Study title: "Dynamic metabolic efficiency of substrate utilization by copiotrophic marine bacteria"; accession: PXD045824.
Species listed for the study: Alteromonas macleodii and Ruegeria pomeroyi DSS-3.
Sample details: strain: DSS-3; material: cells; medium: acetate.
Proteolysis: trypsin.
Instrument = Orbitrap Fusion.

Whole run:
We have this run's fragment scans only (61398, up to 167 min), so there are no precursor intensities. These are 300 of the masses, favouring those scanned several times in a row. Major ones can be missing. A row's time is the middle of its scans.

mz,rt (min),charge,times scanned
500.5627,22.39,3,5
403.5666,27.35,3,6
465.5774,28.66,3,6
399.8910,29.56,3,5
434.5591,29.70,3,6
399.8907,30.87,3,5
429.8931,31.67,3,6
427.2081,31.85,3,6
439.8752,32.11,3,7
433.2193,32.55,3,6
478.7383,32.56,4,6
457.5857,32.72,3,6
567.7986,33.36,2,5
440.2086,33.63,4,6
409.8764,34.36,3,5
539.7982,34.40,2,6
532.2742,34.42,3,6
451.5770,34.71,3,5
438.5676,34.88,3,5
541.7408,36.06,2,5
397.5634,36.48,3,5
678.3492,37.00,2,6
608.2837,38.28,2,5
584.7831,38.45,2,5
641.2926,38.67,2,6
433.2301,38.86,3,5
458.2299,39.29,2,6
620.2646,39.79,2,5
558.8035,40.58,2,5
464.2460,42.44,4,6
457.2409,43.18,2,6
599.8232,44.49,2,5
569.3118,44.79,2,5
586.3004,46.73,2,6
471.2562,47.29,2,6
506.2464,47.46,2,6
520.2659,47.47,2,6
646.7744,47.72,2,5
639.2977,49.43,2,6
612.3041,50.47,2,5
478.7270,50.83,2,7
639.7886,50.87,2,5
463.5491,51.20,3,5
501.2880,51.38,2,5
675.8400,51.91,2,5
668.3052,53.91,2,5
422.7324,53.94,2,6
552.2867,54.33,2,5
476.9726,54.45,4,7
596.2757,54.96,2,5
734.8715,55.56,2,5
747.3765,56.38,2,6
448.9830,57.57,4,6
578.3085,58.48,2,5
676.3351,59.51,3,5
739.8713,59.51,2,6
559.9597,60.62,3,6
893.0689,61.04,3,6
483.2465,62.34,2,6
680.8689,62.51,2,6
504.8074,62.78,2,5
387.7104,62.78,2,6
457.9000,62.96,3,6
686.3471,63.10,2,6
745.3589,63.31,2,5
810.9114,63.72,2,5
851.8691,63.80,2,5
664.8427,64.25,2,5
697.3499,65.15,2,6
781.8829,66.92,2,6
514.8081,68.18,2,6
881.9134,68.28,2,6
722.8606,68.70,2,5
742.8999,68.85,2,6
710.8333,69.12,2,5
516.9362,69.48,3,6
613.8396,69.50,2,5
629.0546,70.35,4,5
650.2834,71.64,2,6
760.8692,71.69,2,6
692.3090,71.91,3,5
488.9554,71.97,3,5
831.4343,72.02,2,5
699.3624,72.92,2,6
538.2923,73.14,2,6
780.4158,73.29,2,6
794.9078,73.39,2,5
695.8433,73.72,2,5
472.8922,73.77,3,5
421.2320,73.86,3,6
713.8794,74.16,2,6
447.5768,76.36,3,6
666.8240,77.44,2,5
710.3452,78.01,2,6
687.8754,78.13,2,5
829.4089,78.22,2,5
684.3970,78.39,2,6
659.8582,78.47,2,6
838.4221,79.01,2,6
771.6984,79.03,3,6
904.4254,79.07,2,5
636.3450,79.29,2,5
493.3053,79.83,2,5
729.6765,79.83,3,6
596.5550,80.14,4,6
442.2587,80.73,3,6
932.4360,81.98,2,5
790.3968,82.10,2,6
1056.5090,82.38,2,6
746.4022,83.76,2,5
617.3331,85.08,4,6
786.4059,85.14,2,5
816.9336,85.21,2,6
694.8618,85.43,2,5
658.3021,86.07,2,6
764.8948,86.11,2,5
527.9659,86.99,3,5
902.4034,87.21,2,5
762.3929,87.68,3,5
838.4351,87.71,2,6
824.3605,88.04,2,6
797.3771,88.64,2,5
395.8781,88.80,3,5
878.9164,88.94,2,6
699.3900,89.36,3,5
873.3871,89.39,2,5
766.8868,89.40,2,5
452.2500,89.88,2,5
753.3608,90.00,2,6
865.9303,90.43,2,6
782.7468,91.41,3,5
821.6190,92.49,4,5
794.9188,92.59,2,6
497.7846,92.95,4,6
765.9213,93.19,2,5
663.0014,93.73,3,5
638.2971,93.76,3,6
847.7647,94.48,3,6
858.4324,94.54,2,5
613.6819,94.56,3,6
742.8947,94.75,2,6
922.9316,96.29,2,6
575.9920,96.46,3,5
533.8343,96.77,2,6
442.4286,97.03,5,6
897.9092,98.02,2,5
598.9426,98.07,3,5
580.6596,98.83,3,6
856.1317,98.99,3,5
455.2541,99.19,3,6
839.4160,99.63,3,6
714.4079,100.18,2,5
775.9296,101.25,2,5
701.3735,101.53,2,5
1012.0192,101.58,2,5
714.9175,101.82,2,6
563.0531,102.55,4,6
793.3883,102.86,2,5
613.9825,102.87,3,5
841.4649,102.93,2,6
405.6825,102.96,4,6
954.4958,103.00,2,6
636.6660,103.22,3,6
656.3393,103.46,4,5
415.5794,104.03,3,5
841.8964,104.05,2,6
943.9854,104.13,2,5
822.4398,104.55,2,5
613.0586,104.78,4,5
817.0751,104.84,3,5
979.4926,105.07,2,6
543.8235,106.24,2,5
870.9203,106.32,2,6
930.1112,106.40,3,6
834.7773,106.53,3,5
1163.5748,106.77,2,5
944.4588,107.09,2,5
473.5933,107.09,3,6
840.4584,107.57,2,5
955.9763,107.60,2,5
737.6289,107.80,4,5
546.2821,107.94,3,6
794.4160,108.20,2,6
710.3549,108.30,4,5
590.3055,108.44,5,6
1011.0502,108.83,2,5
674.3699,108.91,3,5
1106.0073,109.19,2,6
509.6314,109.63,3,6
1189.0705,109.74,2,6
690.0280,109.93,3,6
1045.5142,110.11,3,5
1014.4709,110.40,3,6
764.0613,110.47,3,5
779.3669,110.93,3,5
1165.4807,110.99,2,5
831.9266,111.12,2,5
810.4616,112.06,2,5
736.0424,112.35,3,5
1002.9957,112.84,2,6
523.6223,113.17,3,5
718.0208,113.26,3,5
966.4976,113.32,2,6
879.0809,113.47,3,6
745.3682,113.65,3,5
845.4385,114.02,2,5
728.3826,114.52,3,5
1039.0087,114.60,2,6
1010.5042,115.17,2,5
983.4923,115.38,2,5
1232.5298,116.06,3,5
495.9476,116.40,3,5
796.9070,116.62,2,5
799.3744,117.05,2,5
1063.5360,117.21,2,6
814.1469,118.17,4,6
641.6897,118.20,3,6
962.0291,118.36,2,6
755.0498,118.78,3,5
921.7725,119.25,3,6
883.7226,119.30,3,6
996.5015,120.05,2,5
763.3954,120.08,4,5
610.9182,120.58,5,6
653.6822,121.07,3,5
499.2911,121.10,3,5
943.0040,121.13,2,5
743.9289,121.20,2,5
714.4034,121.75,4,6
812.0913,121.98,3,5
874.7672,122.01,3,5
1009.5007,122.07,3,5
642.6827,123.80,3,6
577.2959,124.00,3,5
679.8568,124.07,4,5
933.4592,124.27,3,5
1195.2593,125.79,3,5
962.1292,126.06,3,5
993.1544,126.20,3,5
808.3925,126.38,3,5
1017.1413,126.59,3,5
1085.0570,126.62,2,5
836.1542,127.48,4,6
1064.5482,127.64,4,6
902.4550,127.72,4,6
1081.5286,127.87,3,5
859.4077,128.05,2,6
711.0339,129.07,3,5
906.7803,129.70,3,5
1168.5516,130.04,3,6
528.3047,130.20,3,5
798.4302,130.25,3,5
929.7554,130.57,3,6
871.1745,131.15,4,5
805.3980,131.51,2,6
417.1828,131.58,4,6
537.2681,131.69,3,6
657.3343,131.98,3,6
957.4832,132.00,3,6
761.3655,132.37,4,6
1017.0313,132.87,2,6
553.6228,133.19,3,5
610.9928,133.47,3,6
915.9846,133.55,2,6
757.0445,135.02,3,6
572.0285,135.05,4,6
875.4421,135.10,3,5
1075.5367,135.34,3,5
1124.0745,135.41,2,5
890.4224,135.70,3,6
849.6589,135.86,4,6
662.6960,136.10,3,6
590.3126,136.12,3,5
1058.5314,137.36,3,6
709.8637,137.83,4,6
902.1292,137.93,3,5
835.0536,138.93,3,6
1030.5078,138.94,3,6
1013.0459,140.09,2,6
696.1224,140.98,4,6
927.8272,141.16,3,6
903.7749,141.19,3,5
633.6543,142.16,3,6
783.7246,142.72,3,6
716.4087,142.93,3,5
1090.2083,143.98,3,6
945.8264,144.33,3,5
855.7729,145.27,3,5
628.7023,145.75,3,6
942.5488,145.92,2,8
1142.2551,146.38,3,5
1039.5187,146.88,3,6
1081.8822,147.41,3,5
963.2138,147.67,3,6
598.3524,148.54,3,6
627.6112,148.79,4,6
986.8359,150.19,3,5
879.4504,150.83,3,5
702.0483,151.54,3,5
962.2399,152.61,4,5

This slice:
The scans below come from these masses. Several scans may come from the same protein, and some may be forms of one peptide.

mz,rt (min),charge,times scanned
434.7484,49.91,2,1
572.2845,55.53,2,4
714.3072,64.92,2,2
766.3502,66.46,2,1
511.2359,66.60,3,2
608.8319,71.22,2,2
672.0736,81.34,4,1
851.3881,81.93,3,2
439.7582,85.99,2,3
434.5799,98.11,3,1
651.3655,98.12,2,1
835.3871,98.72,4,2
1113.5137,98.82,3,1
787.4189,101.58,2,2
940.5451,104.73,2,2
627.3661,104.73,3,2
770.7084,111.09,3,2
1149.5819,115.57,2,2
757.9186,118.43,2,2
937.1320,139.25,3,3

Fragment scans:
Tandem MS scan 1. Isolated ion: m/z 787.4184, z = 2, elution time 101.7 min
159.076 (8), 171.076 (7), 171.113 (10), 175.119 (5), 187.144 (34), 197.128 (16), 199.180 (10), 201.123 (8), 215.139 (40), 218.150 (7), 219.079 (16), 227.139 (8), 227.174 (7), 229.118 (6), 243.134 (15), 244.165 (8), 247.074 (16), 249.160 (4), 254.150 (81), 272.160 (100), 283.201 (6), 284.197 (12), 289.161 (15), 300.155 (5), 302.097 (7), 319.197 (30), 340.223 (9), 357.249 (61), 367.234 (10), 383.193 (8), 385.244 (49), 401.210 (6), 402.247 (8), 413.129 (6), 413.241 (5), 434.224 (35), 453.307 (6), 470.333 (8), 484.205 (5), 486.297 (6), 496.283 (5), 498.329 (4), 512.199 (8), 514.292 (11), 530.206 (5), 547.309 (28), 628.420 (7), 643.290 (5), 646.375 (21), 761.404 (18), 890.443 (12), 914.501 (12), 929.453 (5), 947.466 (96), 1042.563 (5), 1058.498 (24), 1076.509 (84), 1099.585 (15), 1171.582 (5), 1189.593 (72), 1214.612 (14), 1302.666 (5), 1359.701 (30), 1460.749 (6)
Peptide: ITGLLEGEDVLDTAK
Match confidence: 99%
Interpreted peaks: 272.16 b3; 947.47 y9; 1076.51 y10; 254.15 b3-H2O; 1189.59 y11; 357.25 a4; 385.24 b4; 215.14 b2; 434.22 y4; 187.14 a2; 1359.70 y13; 319.20 y3; 547.31 y5; 1058.50 y10-H2O; 646.38 y6; 761.40 y7; 197.13 b2-H2O; 243.13 internal LE; 890.44 y8; 284.20 internal GLL; 171.11 internal GL; 199.18 internal LL-CO; 367.23 b4-H2O; 470.33 a5; 201.12 y2-NH3; 159.08 internal TG; 244.17 a3; 218.15 y2; 302.10 internal GED; 227.17 internal LL; 229.12 internal LD; 1460.75 y14; 300.16 internal LEG; 929.45 y9-H2O; 413.24 internal GLLE; 1302.67 y12; 1171.58 y11-H2O; 498.33 b5
Further peaks fit a co-eluting peptide: DMLDGGAGNDLLIGGR, charge 2, m/z 787.38; its peaks: 175.12 y1; 247.07 b2; 289.16 y3; 402.25 y4; 914.50 y9; 1042.56 y11; 1099.59 y12; 1214.61 y13

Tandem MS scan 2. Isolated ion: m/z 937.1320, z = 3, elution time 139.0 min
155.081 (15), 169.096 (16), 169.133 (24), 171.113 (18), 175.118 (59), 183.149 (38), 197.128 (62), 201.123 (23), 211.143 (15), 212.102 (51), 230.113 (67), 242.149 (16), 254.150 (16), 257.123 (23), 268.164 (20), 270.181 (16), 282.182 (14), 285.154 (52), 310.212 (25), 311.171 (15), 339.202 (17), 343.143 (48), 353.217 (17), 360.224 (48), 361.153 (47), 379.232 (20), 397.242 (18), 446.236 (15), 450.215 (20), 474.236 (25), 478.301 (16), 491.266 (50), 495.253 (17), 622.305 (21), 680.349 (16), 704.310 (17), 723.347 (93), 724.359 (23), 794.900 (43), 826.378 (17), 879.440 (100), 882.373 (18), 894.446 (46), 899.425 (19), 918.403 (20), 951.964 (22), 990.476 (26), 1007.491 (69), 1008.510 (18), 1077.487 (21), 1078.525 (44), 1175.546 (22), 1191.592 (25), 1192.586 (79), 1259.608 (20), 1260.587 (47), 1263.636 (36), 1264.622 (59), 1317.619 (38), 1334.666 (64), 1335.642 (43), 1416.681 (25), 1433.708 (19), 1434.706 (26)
Peptide: AASMIDEYPVLSVVAANAQGVTMMGGVK
Match confidence: 99%
Interpreted peaks: 879.44 y9; 723.35 y7; 1192.59 y12; 1007.49 y10; 230.11 b3; 1334.67 y14; 197.13 internal PV; 285.15 internal QGV; 212.10 b3-H2O; 491.27 y5; 360.22 y4; 343.14 b4-H2O; 361.15 b4; 1078.53 y11; 1317.62 y14-NH3; 1263.64 y13; 1434.71 y15 iso1; 990.48 y10-NH3; 474.24 b5; 310.21 internal PVL; 1416.68 y15-NH3; 169.13 internal PV-CO; 201.12 internal LS; 257.12 internal AAN; 1175.55 y12-NH3; 1077.49 b10; 622.31 y6; 1259.61 b12-H2O; 1433.71 y15; 171.11 internal VA; 397.24 internal PVLS; 495.25 y10-H2O++; 242.15 internal VAA; 270.18 internal VVA

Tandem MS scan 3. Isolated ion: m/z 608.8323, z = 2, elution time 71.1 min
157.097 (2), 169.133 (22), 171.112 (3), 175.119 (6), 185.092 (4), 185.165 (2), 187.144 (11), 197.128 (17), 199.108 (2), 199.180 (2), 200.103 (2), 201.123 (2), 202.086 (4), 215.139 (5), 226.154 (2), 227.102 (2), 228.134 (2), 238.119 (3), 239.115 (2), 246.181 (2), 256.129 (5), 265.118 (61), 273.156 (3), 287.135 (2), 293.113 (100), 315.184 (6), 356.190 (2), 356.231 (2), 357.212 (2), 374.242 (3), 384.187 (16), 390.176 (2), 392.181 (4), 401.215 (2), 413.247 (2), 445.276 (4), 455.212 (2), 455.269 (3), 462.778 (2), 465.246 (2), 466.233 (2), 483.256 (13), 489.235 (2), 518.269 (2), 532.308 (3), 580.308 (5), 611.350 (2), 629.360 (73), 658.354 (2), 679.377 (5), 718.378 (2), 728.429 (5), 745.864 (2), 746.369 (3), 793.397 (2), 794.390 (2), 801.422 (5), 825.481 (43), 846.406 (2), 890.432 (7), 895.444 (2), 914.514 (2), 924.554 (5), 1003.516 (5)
Peptide: YEVPVPSAQVK
Match confidence: 99%
Interpreted peaks: 293.11 b2; 629.36 y6; 265.12 a2; 825.48 y8; 169.13 internal VP-CO; 197.13 internal VP; 384.19 internal PSAQ; 483.26 internal PSAQV; 315.18 y6++; 580.31 internal PVPSAQ; 728.43 y7; 256.13 internal PSA; 924.55 y9; 445.28 y4; 392.18 b3; 185.09 internal PS; 374.24 y3; 238.12 internal PSA-H2O; 532.31 y5; 356.23 y3-H2O; 413.25 y8++; 157.10 internal PS-CO; 357.21 y3-NH3; 489.24 b4; 462.78 y9++; 246.18 y2; 200.10 internal AQ; 611.35 y6-H2O; 287.14 internal SAQ; 228.13 internal QV

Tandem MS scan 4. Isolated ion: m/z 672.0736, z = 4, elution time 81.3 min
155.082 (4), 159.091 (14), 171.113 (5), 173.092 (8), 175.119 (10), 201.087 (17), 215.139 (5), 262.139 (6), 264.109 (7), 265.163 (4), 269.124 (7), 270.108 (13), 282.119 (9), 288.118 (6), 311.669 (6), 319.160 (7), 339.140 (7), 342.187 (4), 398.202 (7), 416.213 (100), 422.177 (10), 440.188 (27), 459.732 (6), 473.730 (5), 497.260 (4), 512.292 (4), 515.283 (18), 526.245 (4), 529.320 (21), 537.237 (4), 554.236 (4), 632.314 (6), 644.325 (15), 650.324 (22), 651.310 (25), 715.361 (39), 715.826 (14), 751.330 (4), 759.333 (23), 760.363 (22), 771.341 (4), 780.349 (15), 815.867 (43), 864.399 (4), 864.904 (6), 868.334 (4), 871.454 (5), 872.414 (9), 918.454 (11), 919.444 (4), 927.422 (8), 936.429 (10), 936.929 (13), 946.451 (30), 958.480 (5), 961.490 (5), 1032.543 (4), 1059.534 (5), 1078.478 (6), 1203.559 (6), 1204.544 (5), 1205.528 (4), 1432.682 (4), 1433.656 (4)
Peptide: SGHGTPIPMTSHPC[Carbamidomethyl]GPLSGVAEVPGDK
Match confidence: 99%
Interpreted peaks: 416.21 y4; 715.36 y7; 440.19 b5; 759.33 b15++; 650.32 b7; 515.28 y5; 201.09 internal AE; 644.33 y6; 936.93 b19++ iso1; 270.11 internal PGD; 422.18 b5-H2O; 936.43 b19++; 282.12 b3; 927.42 b19-H2O++; 173.09 internal AE-CO; 339.14 b4; 319.16 y3; 398.20 y4-H2O; 269.12 b6++; 264.11 b3-H2O; 262.14 y2; 864.90 b17++ iso1; 632.31 b7-H2O; 1203.56 b12; 171.11 internal VA; 958.48 y10; 871.45 y9; 864.40 b17++; 537.24 b6; 554.24 internal PMTSH; 155.08 internal GP
Further peaks fit a co-eluting peptide: NARPTYGWIAEEGGVEEGEDPTRR, charge 4, m/z 673.07; its peaks: 175.12 y1; 342.19 b3; 529.32 y4; 946.45 b8; 1059.53 b9

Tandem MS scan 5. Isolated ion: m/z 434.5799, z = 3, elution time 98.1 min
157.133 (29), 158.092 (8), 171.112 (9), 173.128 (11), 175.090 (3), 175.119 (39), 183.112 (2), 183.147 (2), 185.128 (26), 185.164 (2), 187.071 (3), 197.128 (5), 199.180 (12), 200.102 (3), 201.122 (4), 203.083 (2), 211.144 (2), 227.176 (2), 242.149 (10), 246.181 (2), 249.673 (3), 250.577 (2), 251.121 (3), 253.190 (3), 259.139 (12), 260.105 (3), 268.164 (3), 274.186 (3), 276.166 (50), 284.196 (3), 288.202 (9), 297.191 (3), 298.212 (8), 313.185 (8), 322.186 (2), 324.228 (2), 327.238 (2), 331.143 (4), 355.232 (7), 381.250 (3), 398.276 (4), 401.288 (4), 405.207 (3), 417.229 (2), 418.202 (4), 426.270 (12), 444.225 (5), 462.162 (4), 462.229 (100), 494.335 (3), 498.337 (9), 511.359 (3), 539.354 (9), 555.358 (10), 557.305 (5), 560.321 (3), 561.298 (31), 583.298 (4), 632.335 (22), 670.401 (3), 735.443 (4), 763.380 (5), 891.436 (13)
Peptide: ALILGAMAVGETR
Match confidence: 99%
Interpreted peaks: 462.23 y4; 276.17 y2; 175.12 y1; 561.30 y5; 157.13 a2; 185.13 b2; 632.34 y6; 891.44 y9; 199.18 internal LI-CO; 259.14 y2-NH3; 242.15 internal LGA; 171.11 internal LG; 539.35 b6; 298.21 b3; 158.09 y1-NH3; 355.23 internal ILGA; 763.38 y7; 331.14 internal GAMA; 260.11 internal GAM; 405.21 y3; 511.36 a6; 670.40 b7; 187.07 internal GE; 284.20 internal ILG; 175.09 internal AM-CO; 203.08 internal AM; 227.18 internal LI

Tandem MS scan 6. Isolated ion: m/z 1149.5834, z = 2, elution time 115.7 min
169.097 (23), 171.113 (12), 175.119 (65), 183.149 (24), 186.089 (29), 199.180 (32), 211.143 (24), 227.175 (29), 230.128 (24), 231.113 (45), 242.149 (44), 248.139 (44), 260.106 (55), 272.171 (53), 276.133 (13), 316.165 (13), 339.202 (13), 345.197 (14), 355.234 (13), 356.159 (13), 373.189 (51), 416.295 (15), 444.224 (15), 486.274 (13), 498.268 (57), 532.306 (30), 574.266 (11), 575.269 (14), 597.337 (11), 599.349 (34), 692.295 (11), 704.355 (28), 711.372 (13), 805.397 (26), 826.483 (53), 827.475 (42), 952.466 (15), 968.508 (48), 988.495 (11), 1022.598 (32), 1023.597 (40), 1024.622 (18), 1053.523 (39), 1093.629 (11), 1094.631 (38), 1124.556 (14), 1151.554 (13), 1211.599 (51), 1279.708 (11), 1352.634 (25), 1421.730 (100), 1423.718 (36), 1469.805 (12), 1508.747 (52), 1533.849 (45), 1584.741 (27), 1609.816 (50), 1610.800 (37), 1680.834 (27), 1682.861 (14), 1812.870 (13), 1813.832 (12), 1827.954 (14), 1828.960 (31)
Peptide: LIMGAMATSPISATFTGDASLNK with an M+1 precursor
Match confidence: 99%
Interpreted peaks: 1421.73 y14; 260.11 internal MGA; 1508.75 y15; 1211.60 y12; 373.19 internal IMGA; 1609.82 y16; 1053.52 y10; 199.18 a2; 532.31 y5; 227.18 b2; 704.36 y7; 1680.83 y17; 805.40 y8; 952.47 y9; 1124.56 y11; 711.37 y14++; 486.27 b5

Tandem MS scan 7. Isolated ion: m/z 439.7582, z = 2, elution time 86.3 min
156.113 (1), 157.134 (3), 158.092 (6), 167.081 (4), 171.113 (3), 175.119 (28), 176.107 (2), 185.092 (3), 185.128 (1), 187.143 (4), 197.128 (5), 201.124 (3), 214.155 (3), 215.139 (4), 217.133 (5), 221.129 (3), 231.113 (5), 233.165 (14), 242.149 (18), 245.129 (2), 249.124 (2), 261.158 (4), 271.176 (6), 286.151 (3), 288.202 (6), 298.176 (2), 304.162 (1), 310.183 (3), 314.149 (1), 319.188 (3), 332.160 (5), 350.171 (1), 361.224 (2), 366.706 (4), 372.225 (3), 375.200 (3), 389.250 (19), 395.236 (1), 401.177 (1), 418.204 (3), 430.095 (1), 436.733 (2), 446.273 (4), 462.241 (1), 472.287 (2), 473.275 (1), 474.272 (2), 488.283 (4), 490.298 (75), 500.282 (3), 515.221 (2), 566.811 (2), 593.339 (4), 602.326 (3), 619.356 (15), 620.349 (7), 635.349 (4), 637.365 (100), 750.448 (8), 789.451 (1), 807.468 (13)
Peptide: AGLFTTLR
Match confidence: 99%
Interpreted peaks: 637.37 y5; 490.30 y4; 175.12 y1; 389.25 y3; 242.15 b3; 619.36 y5-H2O; 233.17 internal LF-CO; 807.47 y7; 750.45 y6; 288.20 y2; 271.18 y2-NH3; 158.09 y1-NH3; 332.16 internal FTT-H2O; 197.13 internal TL-H2O; 231.11 internal FT-H2O; 187.14 internal TL-CO; 261.16 internal LF; 215.14 internal TL; 372.23 y3-NH3; 310.18 y5-H2O++; 171.11 internal GL; 221.13 internal FT-CO; 319.19 y5++; 214.16 a3; 472.29 y4-H2O; 249.12 internal FT; 473.28 y4-NH3; 350.17 internal FTT; 395.24 y7-H2O++

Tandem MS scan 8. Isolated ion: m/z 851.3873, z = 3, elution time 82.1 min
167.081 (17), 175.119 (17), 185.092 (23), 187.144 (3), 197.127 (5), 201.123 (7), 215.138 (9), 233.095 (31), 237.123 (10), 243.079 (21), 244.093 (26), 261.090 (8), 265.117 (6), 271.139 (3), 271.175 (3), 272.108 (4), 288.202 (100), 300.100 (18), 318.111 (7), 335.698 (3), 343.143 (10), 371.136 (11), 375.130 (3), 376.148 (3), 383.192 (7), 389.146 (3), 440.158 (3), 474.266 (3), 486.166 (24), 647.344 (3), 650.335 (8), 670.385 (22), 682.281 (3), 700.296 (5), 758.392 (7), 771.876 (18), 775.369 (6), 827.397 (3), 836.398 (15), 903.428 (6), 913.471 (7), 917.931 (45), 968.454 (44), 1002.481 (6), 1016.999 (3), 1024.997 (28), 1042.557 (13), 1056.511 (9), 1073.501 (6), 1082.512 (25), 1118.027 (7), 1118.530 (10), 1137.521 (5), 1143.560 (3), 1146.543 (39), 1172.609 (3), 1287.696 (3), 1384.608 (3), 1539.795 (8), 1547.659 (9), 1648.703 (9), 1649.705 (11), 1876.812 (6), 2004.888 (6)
Peptide: EMGADLTYENERTEGGEPVADLR
Match confidence: 99%
Interpreted peaks: 288.20 y2; 917.93 y16++; 968.45 y17++; 1146.54 y21++; 233.10 a2; 1025.00 y18++; 244.09 internal EN; 1082.51 y19++; 486.17 b5-H2O; 670.39 y6; 243.08 b2-H2O; 300.10 b3-H2O; 771.88 y14++; 175.12 y1; 836.40 y15++; 371.14 b4-H2O; 1118.53 y20++ iso1; 237.12 internal TY-CO; 215.14 internal LT; 650.34 y12++; 261.09 b2; 913.47 y9; 383.19 internal GEPV; 1118.03 y20++; 318.11 b3; 265.12 internal TY; 1073.50 y19-H2O++; 700.30 b7-H2O; 197.13 internal PV; 335.70 y6++; 827.40 y15-H2O++; 474.27 y4; 375.13 internal MGAD; 271.18 y2-NH3; 1143.56 y11; 389.15 b4; 187.14 internal LT-CO

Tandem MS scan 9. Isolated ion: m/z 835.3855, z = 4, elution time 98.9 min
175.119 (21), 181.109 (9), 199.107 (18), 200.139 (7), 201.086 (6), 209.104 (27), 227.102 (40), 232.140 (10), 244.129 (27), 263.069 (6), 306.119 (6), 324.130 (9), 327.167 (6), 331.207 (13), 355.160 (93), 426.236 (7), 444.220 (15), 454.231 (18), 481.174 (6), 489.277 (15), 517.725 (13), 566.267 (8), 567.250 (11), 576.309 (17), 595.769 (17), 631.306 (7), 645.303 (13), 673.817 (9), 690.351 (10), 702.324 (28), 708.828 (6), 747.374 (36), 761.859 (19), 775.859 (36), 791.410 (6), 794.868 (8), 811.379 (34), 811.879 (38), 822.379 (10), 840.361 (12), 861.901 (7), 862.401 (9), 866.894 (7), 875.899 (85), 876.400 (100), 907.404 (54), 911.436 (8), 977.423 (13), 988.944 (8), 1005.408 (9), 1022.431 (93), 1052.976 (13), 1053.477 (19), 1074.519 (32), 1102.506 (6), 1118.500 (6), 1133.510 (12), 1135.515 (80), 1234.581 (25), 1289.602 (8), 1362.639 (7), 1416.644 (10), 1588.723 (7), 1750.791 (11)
Peptide: HADGSWSVHGVGVGGFAEPEQVIDC[Carbamidomethyl]GNSGTGVR
Match confidence: 99%
Interpreted peaks: 876.40 b18++ iso1; 355.16 internal PEQ; 1022.43 y10; 875.90 b18++; 1135.52 y11; 907.40 y9; 227.10 internal EP; 811.88 b17++ iso1; 747.37 y8; 775.86 b16++; 811.38 b17++; 702.32 b15++; 209.10 b2; 1234.58 y12; 175.12 y1; 1053.48 b21++ iso1; 454.23 internal PEQV; 199.11 internal EP-CO; 576.31 y6; 595.77 b12++; 489.28 y5; 645.30 b13++; 977.42 b9; 331.21 y3; 1052.98 b21++; 517.73 b10++; 840.36 b8; 1133.51 b11; 1750.79 b18; 690.35 y7; 673.82 b14++; 1005.41 y10-NH3; 324.13 b3; 181.11 a2; 794.87 y15++; 988.94 b20++; 1289.60 b13; 1588.72 y15; 866.89 b18-H2O++; 1362.64 y13; 1102.51 b22++; 306.12 b3-H2O; 201.09 internal AE

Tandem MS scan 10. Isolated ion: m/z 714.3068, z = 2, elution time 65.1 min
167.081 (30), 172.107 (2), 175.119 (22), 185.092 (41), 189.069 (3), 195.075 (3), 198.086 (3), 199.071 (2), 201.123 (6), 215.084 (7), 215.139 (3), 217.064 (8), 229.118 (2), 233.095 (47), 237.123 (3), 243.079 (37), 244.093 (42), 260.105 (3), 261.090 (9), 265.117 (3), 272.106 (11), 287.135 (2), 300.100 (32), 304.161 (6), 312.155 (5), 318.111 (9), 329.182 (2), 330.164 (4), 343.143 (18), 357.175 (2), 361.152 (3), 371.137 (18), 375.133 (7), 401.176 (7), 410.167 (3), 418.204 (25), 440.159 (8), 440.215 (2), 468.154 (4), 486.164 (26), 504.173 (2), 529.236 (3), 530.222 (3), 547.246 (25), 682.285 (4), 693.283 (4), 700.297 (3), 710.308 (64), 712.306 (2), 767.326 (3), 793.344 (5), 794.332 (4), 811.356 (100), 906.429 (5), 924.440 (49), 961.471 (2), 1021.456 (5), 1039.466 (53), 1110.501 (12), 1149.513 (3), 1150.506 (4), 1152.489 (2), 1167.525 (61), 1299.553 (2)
Against scan 8, this peptide measures about 1124.54 Da lighter. The peaks in common include that scan's b2, b3 and y1.
Peptide: EMGADLTYENER
Match confidence: 99%
Interpreted peaks: 811.36 y6; 710.31 y5; 1167.53 y10; 1039.47 y8; 924.44 y7; 233.10 a2; 244.09 internal EN; 243.08 b2-H2O; 300.10 b3-H2O; 486.16 b5-H2O; 547.25 y4; 418.20 y3; 175.12 y1; 371.14 b4-H2O; 1110.50 y9; 318.11 b3; 261.09 b2; 375.13 internal MGAD; 401.18 y3-NH3; 201.12 internal DL-CO; 304.16 y2; 906.43 y7-H2O; 793.34 y6-H2O; 312.16 internal DLT-H2O; 1021.46 y8-H2O; 794.33 y6-NH3; 330.16 internal DLT; 693.28 y5-NH3; 1150.51 y10-NH3; 237.12 internal TY-CO; 1149.51 y10-H2O; 189.07 internal MG; 700.30 b7-H2O; 215.14 internal LT; 529.24 y4-H2O; 530.22 y4-NH3; 260.11 internal MGA; 265.12 internal TY; 229.12 internal DL; 357.18 internal GADL; 287.14 y2-NH3; 504.17 b5

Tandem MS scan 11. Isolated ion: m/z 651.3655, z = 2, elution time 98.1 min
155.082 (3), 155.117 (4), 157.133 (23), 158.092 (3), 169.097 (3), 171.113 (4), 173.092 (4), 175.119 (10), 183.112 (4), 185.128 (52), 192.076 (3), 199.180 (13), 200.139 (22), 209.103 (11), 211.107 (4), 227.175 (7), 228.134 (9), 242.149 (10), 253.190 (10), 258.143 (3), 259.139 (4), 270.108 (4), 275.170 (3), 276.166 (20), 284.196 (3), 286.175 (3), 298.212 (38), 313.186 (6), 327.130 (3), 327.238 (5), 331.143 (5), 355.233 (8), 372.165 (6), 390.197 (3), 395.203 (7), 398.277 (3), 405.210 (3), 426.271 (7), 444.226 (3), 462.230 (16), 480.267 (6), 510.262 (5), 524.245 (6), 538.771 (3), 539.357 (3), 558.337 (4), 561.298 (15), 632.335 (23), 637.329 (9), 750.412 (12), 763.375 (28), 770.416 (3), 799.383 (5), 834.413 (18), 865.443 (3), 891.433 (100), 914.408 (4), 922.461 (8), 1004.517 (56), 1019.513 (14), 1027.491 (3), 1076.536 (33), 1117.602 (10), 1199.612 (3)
The same neutral mass as scan 5, at another charge and at about the same time. Shared peaks include scan 5's y1, y2, y3, y4, y5, y6, y7 and y9.
Peptide: ALILGAMAVGETR
Match confidence: 99%
Interpreted peaks: 891.43 y9; 1004.52 y10; 185.13 b2; 298.21 b3; 763.38 y7; 157.13 a2; 632.34 y6; 276.17 y2; 834.41 y8; 462.23 y4; 561.30 y5; 199.18 internal LI-CO; 175.12 y1; 242.15 internal LGA; 1117.60 y11; 355.23 internal ILGA; 227.18 internal LI; 331.14 internal GAMA; 171.11 internal LG; 259.14 y2-NH3; 284.20 internal ILG; 405.21 y3; 158.09 y1-NH3; 539.36 b6
Further peaks fit a co-eluting peptide: NIGPGDLLEYGR, charge 2, m/z 652.33; its peaks: 228.13 b2; 395.20 y3; 524.25 y4; 637.33 y5; 750.41 y6; 865.44 y7; 922.46 y8; 1019.51 y9; 1076.54 y10

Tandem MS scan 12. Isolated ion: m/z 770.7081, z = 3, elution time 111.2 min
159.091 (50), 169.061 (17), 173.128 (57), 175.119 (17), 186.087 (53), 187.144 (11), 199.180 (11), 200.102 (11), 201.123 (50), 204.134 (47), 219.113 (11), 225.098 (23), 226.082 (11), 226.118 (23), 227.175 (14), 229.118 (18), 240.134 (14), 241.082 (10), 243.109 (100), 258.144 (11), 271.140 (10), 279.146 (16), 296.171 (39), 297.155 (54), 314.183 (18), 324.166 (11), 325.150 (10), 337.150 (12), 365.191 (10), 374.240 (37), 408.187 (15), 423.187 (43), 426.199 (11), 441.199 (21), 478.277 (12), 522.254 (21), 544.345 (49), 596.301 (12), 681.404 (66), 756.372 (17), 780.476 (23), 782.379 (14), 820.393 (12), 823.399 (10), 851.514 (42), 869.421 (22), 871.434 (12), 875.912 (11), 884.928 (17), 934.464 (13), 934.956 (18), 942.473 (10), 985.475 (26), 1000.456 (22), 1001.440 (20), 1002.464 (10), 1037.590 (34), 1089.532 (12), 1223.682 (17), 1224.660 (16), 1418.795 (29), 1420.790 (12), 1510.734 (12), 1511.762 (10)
Peptide: ANGVTVEEGDDWWAVHGLGIGK
Match confidence: 99%
Interpreted peaks: 243.11 b3; 681.40 y7; 173.13 internal VT-CO; 186.09 b2; 201.12 internal VT; 159.09 imm W; 544.35 y6; 204.13 y2; 851.51 y9; 374.24 y4; 1037.59 y10; 780.48 y8; 225.10 b3-H2O; 229.12 internal VE; 884.93 y16++; 1223.68 y11; 169.06 b2-NH3; 240.13 internal GVT-H2O; 782.38 b8-H2O; 934.46 y17++; 820.39 y15++; 1510.73 y14; 324.17 b4-H2O; 426.20 b5-NH3; 258.14 internal GVT; 875.91 y16-H2O++; 226.08 b3-NH3; 271.14 internal NGV; 365.19 internal AVHG; 325.15 b4-NH3

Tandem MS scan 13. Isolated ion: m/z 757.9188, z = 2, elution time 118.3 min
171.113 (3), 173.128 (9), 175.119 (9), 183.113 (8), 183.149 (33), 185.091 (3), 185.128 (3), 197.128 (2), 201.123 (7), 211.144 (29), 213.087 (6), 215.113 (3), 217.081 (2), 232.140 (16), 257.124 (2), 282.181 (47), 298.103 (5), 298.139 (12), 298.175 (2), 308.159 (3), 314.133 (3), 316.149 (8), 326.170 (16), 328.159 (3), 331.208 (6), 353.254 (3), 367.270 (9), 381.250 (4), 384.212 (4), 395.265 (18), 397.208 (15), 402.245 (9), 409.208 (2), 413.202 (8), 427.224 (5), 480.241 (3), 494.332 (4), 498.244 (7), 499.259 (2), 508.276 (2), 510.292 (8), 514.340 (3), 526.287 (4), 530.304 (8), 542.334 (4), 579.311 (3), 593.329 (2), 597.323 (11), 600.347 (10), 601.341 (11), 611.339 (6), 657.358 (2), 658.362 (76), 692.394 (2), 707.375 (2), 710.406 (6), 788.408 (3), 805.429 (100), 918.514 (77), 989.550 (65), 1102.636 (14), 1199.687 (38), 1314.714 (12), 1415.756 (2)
Peptide: VTDPLALFGAQAVGR
Match confidence: 99%
Interpreted peaks: 805.43 y8; 918.51 y9; 658.36 y7; 989.55 y10; 282.18 internal PLA; 1199.69 y12; 183.15 internal PL-CO; 211.14 internal PL; 395.27 internal PLAL; 232.14 y2; 326.17 internal DPL; 397.21 internal DPLA; 1102.64 y11; 298.14 b3-H2O; 1314.71 y13; 601.34 y6; 597.32 b6; 600.35 y12++; 402.25 y4; 173.13 a2; 175.12 y1; 183.11 b2-H2O; 316.15 b3; 530.30 y5; 413.20 b4; 201.12 b2; 213.09 internal DP; 331.21 y3; 710.41 b7; 542.33 internal PLALF; 526.29 b5; 171.11 internal AV; 328.16 internal GAQA; 185.13 internal LA; 185.09 internal DP-CO; 579.31 b6-H2O; 215.11 y2-NH3; 314.13 internal TDP; 788.41 y8-NH3; 692.39 b7-H2O; 217.08 internal TD; 1415.76 y14; 257.12 internal GAQ; 508.28 b5-H2O

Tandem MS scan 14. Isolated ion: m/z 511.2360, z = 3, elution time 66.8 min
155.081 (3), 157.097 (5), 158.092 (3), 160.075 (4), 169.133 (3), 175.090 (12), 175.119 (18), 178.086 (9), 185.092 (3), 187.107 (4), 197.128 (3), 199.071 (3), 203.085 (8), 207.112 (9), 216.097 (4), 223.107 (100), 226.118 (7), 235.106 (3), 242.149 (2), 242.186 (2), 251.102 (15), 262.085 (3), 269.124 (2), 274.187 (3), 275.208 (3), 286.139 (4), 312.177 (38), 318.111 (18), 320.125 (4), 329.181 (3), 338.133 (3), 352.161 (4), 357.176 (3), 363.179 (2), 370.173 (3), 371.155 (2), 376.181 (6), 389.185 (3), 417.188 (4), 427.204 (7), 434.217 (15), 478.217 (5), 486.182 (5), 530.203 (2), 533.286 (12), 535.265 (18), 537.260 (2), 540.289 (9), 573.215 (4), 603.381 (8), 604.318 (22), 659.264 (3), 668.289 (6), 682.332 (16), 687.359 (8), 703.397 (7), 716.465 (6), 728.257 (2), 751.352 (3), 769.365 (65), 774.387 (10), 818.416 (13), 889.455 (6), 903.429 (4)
Peptide: VPGGGTC[Carbamidomethyl]ESFLDHR
Match confidence: 99%
Interpreted peaks: 312.18 y2; 175.12 y1; 774.39 y6; 540.29 y4; 687.36 y5; 427.20 y3; 668.29 y12++; 478.22 y13+++; 903.43 y7; 197.13 b2; 169.13 a2; 158.09 y1-NH3

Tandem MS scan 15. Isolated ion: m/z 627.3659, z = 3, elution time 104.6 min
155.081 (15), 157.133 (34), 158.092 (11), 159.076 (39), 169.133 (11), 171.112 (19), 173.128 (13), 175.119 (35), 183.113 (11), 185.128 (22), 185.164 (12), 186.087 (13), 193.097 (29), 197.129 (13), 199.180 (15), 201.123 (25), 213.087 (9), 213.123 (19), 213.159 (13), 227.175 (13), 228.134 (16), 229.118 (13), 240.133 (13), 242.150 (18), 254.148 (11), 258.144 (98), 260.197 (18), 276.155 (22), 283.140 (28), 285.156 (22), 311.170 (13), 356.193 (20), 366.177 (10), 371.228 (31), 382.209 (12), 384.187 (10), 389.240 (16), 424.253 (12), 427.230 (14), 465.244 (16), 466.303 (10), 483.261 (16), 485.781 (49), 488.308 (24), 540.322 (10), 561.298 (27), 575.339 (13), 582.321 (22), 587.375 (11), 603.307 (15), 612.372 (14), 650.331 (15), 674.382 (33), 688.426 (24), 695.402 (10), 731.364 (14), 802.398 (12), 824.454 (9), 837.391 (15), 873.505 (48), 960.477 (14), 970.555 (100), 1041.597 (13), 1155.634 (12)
Peptide: SAVLLAGLNAPGQTVVIEK
Match confidence: 99%
Interpreted peaks: 970.56 y9; 258.14 b3; 485.78 y9++; 873.51 y8; 159.08 b2; 371.23 b4; 283.14 internal NAP; 688.43 y6; 488.31 y4; 276.16 y2; 582.32 internal PGQTVV; 285.16 internal GLN; 356.19 internal AGLN; 242.15 internal LAG; 389.24 y3; 612.37 b7; 1041.60 y10; 240.13 b3-H2O; 1155.63 y11; 587.38 y5; 384.19 internal PGQT; 466.30 b5-H2O

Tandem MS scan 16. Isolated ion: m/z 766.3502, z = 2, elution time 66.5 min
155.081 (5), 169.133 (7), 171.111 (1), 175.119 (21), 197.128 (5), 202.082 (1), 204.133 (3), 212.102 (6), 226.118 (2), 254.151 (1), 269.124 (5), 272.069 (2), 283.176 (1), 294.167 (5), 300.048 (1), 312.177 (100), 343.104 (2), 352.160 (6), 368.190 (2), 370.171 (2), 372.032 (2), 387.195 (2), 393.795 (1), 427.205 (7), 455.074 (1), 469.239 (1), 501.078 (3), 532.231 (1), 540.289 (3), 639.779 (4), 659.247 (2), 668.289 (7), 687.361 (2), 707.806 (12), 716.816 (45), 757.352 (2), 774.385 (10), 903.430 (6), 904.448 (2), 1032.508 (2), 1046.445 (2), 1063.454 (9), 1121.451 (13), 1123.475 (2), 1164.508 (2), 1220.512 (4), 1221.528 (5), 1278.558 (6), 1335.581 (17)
The same neutral mass as scan 14, in a different charge state and at about the same time. Shared peaks include that scan's y1, y2, y3, y4, y5, y6, y7 and y12++.
Peptide: VPGGGTC[Carbamidomethyl]ESFLDHR
Match confidence: 99%
Interpreted peaks: 312.18 y2; 716.82 y13++; 175.12 y1; 1335.58 y12; 707.81 y13-H2O++; 774.39 y6; 1063.45 y8; 668.29 y12++; 169.13 a2; 427.21 y3; 1278.56 y11; 903.43 y7; 212.10 internal PGG; 294.17 y2-H2O; 269.12 internal PGGG; 1221.53 y10; 155.08 internal PG; 197.13 b2; 1220.51 b12; 639.78 y11++; 540.29 y4; 687.36 y5; 370.17 internal PGGGT; 1164.51 y9; 757.35 parent-H2O++; 1046.45 y8-NH3; 368.19 b5; 532.23 y8++; 469.24 b6; 254.15 b3

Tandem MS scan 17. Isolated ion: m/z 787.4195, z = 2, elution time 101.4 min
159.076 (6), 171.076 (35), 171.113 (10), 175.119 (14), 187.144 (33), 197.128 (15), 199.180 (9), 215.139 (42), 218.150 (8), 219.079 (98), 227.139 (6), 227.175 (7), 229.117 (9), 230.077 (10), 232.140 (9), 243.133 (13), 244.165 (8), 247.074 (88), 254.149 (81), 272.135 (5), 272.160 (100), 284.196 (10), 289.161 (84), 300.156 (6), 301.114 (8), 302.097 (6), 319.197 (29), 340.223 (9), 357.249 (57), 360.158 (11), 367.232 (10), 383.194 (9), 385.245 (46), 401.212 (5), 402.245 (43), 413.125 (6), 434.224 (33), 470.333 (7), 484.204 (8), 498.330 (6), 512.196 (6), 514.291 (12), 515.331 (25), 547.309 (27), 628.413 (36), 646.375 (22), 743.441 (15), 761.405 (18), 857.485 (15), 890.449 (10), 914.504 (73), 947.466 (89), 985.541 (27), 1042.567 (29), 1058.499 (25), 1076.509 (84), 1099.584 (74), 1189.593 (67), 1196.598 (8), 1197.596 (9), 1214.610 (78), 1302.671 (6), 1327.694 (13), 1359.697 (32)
Same precursor as scan 1 and at about the same time. Recurring here: scan 1's y6, y7, y8, y9, y10, y11, y12 and y13.
Peptide: ITGLLEGEDVLDTAK
Match confidence: 99%
Interpreted peaks: 272.16 b3; 947.47 y9; 1076.51 y10; 254.15 b3-H2O; 1189.59 y11; 357.25 a4; 385.25 b4; 215.14 b2; 434.22 y4; 187.14 a2; 1359.70 y13; 319.20 y3; 547.31 y5; 1058.50 y10-H2O; 646.38 y6; 761.41 y7; 197.13 b2-H2O; 243.13 internal LE; 284.20 internal GLL; 890.45 y8; 367.23 b4-H2O; 171.11 internal GL; 199.18 internal LL-CO; 229.12 internal LD; 218.15 y2; 244.17 a3; 470.33 a5; 227.18 internal LL; 159.08 internal TG; 1302.67 y12; 300.16 internal LEG; 302.10 internal GED; 498.33 b5
Further peaks fit a co-eluting peptide: DMLDGGAGNDLLIGGR, charge 2, m/z 787.38; its peaks: 175.12 y1; 232.14 y2; 247.07 b2; 289.16 y3; 360.16 b3; 402.25 y4; 515.33 y5; 628.41 y6; 743.44 y7; 857.49 y8; 914.50 y9; 985.54 y10; 1042.57 y11; 1099.58 y12; 1214.61 y13; 1327.69 y14

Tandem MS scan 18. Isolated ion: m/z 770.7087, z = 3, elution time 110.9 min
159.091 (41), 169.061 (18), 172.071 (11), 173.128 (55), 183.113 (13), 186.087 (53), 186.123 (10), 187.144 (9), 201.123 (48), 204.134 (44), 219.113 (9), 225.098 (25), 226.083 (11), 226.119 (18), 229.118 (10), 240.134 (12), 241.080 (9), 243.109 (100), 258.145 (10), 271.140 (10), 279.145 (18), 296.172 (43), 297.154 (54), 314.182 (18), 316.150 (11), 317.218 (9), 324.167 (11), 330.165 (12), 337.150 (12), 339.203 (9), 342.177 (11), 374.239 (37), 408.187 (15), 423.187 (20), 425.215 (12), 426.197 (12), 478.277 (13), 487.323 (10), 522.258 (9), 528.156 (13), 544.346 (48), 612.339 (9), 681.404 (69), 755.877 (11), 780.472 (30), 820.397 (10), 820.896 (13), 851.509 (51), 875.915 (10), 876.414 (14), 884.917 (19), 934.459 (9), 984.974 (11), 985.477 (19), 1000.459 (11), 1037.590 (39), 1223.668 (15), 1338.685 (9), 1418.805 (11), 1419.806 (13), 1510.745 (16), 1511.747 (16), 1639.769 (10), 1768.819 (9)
The same precursor as scan 12 and at about the same time. Recurring here: that scan's y8, y9, y10, y11, y14, y15++, y16++ and y17++.
Peptide: ANGVTVEEGDDWWAVHGLGIGK
Match confidence: 99%
Interpreted peaks: 243.11 b3; 681.40 y7; 173.13 internal VT-CO; 186.09 b2; 851.51 y9; 201.12 internal VT; 544.35 y6; 204.13 y2; 159.09 imm W; 1037.59 y10; 374.24 y4; 780.47 y8; 225.10 b3-H2O; 884.92 y16++; 985.48 y18++ iso1; 314.18 a4; 169.06 b2-NH3; 1511.75 y14 iso1; 1510.75 y14; 1223.67 y11; 876.41 y16-H2O++ iso1; 183.11 internal VT-H2O; 820.90 y15++ iso1; 240.13 internal GVT-H2O; 330.17 internal TVE; 425.22 b5-H2O; 426.20 b5-NH3; 984.97 y18++; 324.17 b4-H2O; 172.07 internal NG; 342.18 b4; 226.08 b3-NH3; 755.88 y14++; 875.92 y16-H2O++; 820.40 y15++; 258.15 internal GVT; 229.12 internal VE; 186.12 y2-H2O; 487.32 y5; 271.14 internal NGV; 1338.69 y12; 1768.82 y16; 612.34 y11++; 317.22 y3; 934.46 y17++

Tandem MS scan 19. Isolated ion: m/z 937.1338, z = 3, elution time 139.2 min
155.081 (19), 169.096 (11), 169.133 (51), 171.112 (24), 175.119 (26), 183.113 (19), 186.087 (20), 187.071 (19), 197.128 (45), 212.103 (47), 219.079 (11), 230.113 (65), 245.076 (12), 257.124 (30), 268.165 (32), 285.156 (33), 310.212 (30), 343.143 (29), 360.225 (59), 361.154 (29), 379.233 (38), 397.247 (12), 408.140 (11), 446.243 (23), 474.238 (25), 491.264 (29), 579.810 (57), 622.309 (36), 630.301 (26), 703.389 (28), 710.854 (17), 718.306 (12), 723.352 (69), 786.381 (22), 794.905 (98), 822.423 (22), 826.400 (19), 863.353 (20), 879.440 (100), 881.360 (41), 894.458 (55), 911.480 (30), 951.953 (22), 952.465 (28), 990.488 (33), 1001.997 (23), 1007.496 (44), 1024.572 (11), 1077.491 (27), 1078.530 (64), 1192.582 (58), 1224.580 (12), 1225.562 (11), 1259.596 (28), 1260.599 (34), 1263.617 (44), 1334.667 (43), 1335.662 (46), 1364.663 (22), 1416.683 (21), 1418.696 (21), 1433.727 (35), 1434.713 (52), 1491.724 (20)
The same precursor as scan 2 and at about the same time. The peaks in common include scan 2's y7, y9, y10, y11, y12, y13, y14 and y15.
Peptide: AASMIDEYPVLSVVAANAQGVTMMGGVK
Match confidence: 99%
Interpreted peaks: 879.44 y9; 723.35 y7; 230.11 b3; 1078.53 y11; 360.23 y4; 1192.58 y12; 169.13 internal PV-CO; 212.10 b3-H2O; 1335.66 y14 iso1; 197.13 internal PV; 1007.50 y10; 1263.62 y13; 1334.67 y14; 881.36 b8; 622.31 y6; 1433.73 y15; 1260.60 b12-H2O iso1; 285.16 internal QGV; 310.21 internal PVL; 257.12 internal AAN; 491.26 y5; 343.14 b4-H2O; 361.15 b4; 1259.60 b12-H2O; 1077.49 b10; 474.24 b5; 171.11 internal VA; 446.24 a5; 822.42 y8; 1416.68 y15-NH3; 863.35 b8-H2O; 186.09 internal AN; 245.08 internal DE; 718.31 b7; 219.08 internal SM; 408.14 internal DEY

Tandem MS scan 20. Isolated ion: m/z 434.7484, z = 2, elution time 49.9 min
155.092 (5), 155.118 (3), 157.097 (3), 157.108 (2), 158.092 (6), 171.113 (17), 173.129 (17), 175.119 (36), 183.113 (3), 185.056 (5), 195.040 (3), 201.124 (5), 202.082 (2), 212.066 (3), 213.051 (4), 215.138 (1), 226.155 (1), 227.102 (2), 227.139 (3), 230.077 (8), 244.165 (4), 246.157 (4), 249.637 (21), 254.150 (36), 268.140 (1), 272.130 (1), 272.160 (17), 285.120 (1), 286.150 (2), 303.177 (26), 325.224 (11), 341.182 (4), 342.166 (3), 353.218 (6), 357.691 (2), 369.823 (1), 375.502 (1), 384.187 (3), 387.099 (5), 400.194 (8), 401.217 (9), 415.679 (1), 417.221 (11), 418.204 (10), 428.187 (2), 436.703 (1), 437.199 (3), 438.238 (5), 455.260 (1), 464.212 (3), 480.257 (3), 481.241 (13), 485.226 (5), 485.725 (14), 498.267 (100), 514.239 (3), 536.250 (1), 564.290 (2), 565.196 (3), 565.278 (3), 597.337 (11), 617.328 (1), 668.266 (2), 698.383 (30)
Peptide: GITVPPER
Match confidence: 99%
Interpreted peaks: 498.27 y4; 175.12 y1; 254.15 b3-H2O; 698.38 y6; 249.64 y4++; 171.11 b2; 173.13 internal TV-CO; 272.16 b3; 481.24 y4-NH3; 597.34 y5; 401.22 y3; 158.09 y1-NH3; 353.22 b4-H2O; 201.12 internal TV; 341.18 y6-NH3++; 244.17 a3; 384.19 y3-NH3; 480.26 y4-H2O; 183.11 internal TV-H2O; 157.11 y1-H2O; 286.15 y2-H2O; 227.10 internal PE; 215.14 internal IT

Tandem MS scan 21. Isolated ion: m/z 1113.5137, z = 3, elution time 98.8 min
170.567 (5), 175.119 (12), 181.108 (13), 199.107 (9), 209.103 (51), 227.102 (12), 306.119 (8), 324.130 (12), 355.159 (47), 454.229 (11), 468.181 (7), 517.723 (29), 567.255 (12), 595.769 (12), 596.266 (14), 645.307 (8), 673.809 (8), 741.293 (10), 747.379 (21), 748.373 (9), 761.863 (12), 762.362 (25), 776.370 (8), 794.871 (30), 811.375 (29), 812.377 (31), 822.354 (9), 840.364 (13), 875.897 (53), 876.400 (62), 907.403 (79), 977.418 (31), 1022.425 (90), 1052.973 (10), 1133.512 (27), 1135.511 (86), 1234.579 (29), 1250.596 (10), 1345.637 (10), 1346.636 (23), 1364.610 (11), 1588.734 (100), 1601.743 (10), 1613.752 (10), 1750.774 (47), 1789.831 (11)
Same neutral mass as scan 9, at another charge and at about the same time. Shared peaks include that scan's y1, y8, y9, y10, y11, y12, y15 and y15++.
Peptide: HADGSWSVHGVGVGGFAEPEQVIDC[Carbamidomethyl]GNSGTGVR
Match confidence: 99%
Interpreted peaks: 1588.73 y15; 1022.43 y10; 1135.51 y11; 907.40 y9; 876.40 b18++ iso1; 875.90 b18++; 209.10 b2; 355.16 internal PEQ; 1750.77 b18; 977.42 b9; 794.87 y15++; 517.72 b10++; 1234.58 y12; 811.38 b17++; 1133.51 b11; 1346.64 b14; 747.38 y8; 596.27 b12++ iso1; 181.11 a2; 840.36 b8; 567.26 b11++; 175.12 y1; 324.13 b3; 227.10 internal EP; 595.77 b12++; 454.23 internal PEQV; 741.29 b7; 1052.97 b21++; 822.35 b8-H2O; 199.11 internal EP-CO; 645.31 b13++; 673.81 b14++; 306.12 b3-H2O; 468.18 b5

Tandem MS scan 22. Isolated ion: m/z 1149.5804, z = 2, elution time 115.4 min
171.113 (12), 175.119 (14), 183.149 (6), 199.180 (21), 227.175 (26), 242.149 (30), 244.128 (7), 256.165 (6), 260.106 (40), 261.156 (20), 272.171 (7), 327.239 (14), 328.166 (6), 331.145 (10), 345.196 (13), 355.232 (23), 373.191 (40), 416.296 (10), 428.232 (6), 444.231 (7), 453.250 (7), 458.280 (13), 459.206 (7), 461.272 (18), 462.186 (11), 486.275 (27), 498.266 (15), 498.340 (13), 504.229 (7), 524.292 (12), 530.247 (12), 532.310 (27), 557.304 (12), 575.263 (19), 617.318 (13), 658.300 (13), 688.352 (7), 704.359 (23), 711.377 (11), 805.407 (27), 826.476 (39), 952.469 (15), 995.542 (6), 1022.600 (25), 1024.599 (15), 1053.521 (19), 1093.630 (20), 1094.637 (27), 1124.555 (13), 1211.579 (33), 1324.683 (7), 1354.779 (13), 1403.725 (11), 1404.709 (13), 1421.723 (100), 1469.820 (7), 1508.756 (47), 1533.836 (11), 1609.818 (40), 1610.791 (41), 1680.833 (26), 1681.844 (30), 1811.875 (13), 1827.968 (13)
Peptide: LIMGAMATSPISATFTGDASLNK with an M+1 precursor
Match confidence: 99%
Interpreted peaks: 1421.72 y14; 1508.76 y15; 260.11 internal MGA; 1609.82 y16; 373.19 internal IMGA; 1211.58 y12; 1681.84 y17 iso1; 805.41 y8; 486.28 b5; 532.31 y5; 1680.83 y17; 227.18 b2; 704.36 y7; 199.18 a2; 261.16 y2; 1053.52 y10; 461.27 y4; 952.47 y9; 1404.71 y14-NH3; 617.32 b6; 458.28 a5; 1811.88 y18; 1124.56 y11; 711.38 y14++; 1403.73 y14-H2O; 331.15 internal GAMA; 1324.68 y13; 688.35 b7; 244.13 y2-NH3

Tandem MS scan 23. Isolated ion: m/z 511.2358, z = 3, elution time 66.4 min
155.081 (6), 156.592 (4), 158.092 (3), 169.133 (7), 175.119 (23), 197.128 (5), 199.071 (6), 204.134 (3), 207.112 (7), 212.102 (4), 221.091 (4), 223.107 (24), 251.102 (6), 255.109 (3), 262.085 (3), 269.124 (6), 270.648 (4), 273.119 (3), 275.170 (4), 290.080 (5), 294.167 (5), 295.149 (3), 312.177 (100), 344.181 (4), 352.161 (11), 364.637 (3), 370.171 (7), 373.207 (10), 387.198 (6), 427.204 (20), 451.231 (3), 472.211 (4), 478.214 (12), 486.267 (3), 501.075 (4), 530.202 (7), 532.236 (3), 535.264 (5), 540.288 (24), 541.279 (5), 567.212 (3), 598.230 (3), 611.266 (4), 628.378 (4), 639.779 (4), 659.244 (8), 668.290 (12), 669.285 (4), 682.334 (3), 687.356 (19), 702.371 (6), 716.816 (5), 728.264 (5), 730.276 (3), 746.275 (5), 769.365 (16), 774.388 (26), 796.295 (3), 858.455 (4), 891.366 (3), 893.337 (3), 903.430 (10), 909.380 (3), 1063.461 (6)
Same neutral mass as scan 16, in a different charge state and at about the same time. The peaks in common include that scan's y5, y6, y7, y8, y8++, y11++, y12++ and y13++.
Peptide: VPGGGTC[Carbamidomethyl]ESFLDHR
Match confidence: 99%
Interpreted peaks: 312.18 y2; 774.39 y6; 540.29 y4; 175.12 y1; 427.20 y3; 687.36 y5; 668.29 y12++; 478.21 y13+++; 903.43 y7; 370.17 internal PGGGT; 169.13 a2; 530.20 internal PGGGTC[Carbamidomethyl]; 155.08 internal PG; 1063.46 y8; 269.12 internal PGGG; 290.08 internal C[Carbamidomethyl]E; 716.82 y13++; 294.17 y2-H2O; 197.13 b2; 270.65 y4++; 344.18 y5++; 639.78 y11++; 212.10 internal PGG; 156.59 y2++; 611.27 y10++; 295.15 y2-NH3; 532.24 y8++; 273.12 internal GGGT; 158.09 y1-NH3; 262.09 internal TC[Carbamidomethyl]; 451.23 b6-H2O

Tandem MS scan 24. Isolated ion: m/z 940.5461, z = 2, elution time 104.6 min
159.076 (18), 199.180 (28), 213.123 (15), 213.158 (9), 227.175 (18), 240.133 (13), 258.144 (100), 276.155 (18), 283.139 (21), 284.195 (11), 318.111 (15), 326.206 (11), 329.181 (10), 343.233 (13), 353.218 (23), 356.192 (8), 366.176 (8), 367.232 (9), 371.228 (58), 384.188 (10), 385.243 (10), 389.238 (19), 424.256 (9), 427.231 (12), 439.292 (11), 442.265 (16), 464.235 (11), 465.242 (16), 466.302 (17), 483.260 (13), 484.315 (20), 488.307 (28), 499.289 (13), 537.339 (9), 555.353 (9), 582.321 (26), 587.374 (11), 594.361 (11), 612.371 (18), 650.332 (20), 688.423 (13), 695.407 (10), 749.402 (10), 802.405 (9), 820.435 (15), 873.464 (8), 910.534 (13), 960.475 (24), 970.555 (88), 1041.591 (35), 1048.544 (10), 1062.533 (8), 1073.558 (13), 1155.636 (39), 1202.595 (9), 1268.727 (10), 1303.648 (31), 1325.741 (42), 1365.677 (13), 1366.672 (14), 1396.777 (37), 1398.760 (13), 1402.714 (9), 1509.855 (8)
Same neutral mass as scan 15, in a different charge state and at about the same time. Shared peaks include scan 15's y2, y3, y4, y5, y6, y9, y10 and y11.
Peptide: SAVLLAGLNAPGQTVVIEK
Match confidence: 99%
Interpreted peaks: 258.14 b3; 970.56 y9; 371.23 b4; 1325.74 y13; 1155.64 y11; 1396.78 y14; 1041.59 y10; 199.18 internal LL-CO; 488.31 y4; 582.32 internal PGQTVV; 353.22 b4-H2O; 283.14 internal NAP; 484.32 b5; 389.24 y3; 276.16 y2; 612.37 b7; 159.08 b2; 227.18 internal LL; 466.30 b5-H2O; 910.53 b10; 343.23 a4; 240.13 b3-H2O; 688.42 y6; 594.36 b7-H2O; 587.37 y5; 284.20 internal AVL; 384.19 internal PGQT; 329.18 internal QTV; 1268.73 y12; 213.16 internal VL; 537.34 b6-H2O; 555.35 b6; 356.19 internal AGLN; 1509.86 y15

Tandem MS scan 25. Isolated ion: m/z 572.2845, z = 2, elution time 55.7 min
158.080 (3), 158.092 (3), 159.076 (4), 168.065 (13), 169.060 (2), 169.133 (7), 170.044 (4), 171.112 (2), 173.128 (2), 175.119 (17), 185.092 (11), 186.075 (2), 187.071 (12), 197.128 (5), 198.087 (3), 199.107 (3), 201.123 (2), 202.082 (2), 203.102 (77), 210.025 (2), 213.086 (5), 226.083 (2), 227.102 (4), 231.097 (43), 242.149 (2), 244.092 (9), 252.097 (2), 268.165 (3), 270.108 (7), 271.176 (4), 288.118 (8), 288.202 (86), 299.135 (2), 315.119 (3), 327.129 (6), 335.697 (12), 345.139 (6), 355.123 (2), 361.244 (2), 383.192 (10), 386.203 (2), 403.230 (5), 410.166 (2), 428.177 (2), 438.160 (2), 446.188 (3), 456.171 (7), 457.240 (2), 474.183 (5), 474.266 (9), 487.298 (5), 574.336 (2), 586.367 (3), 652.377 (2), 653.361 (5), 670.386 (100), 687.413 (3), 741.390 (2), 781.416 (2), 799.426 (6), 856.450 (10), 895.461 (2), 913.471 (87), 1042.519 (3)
Compared with scan 8, this peptide measures about 1408.59 Da lighter. Recurring here: that scan's y1, y2, y4, y6, y6++ and y9.
Peptide: TEGGEPVADLR
Match confidence: 99%
Interpreted peaks: 670.39 y6; 913.47 y9; 288.20 y2; 203.10 a2; 231.10 b2; 175.12 y1; 335.70 y6++; 187.07 internal EG; 383.19 internal GEPV; 856.45 y8; 474.27 y4; 244.09 internal EGG; 288.12 b3; 270.11 b3-H2O; 456.17 b5-H2O; 169.13 internal PV-CO; 327.13 b4-H2O; 799.43 y7; 345.14 b4; 213.09 b2-H2O; 403.23 y3; 197.13 internal PV; 653.36 y6-NH3; 474.18 b5; 159.08 internal EG-CO; 271.18 y2-NH3; 227.10 internal EP; 268.17 internal PVA; 158.09 y1-NH3; 199.11 internal EP-CO; 446.19 a5; 1042.52 y10; 226.08 internal EGG-H2O; 781.42 y7-H2O; 895.46 y9-H2O; 457.24 y9++; 169.06 internal EG-H2O; 171.11 internal VA; 386.20 y3-NH3; 652.38 y6-H2O

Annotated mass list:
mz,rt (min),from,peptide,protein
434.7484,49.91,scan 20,GITVPPER,aroA
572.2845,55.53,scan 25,TEGGEPVADLR,aroA
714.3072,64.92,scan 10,EMGADLTYENER,aroA
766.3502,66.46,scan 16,VPGGGTC[Carbamidomethyl]ESFLDHR,aroA
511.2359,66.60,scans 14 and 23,VPGGGTC[Carbamidomethyl]ESFLDHR,aroA
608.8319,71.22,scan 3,YEVPVPSAQVK,aroA
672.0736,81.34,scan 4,SGHGTPIPMTSHPC[Carbamidomethyl]GPLSGVAEVPGDK,aroA
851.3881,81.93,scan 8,EMGADLTYENERTEGGEPVADLR,aroA
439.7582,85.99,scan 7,AGLFTTLR,aroA
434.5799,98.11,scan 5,ALILGAMAVGETR,aroA
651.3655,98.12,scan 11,ALILGAMAVGETR,aroA
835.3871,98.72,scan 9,HADGSWSVHGVGVGGFAEPEQVIDC[Carbamidomethyl]GNSGTGVR,aroA
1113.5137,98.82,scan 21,HADGSWSVHGVGVGGFAEPEQVIDC[Carbamidomethyl]GNSGTGVR,aroA
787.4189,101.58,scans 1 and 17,ITGLLEGEDVLDTAK,aroA
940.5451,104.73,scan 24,SAVLLAGLNAPGQTVVIEK,aroA
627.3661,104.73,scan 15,SAVLLAGLNAPGQTVVIEK,aroA
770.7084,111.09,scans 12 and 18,ANGVTVEEGDDWWAVHGLGIGK,aroA
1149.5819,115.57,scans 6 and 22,LIMGAMATSPISATFTGDASLNK with an M+1 precursor,aroA
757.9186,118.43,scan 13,VTDPLALFGAQAVGR,aroA
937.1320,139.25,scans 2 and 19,AASMIDEYPVLSVVAANAQGVTMMGGVK,aroA

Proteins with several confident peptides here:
- Scans 1, 2, 3, 4, 5, 6, 7, 8, 9, 10, 11, 12, 13, 14, 15, 16, 17, 18, 19, 20, 21, 22, 23, 24 and 25: 16 peptides of 3-phosphoshikimate 1-carboxyvinyltransferase (aroA, Q5LLK7). These scans cover residues 2-28, 34-61, 73-128, 134-148, 168-197, 275-305, 314-349 and 368-403 of its 448 residues.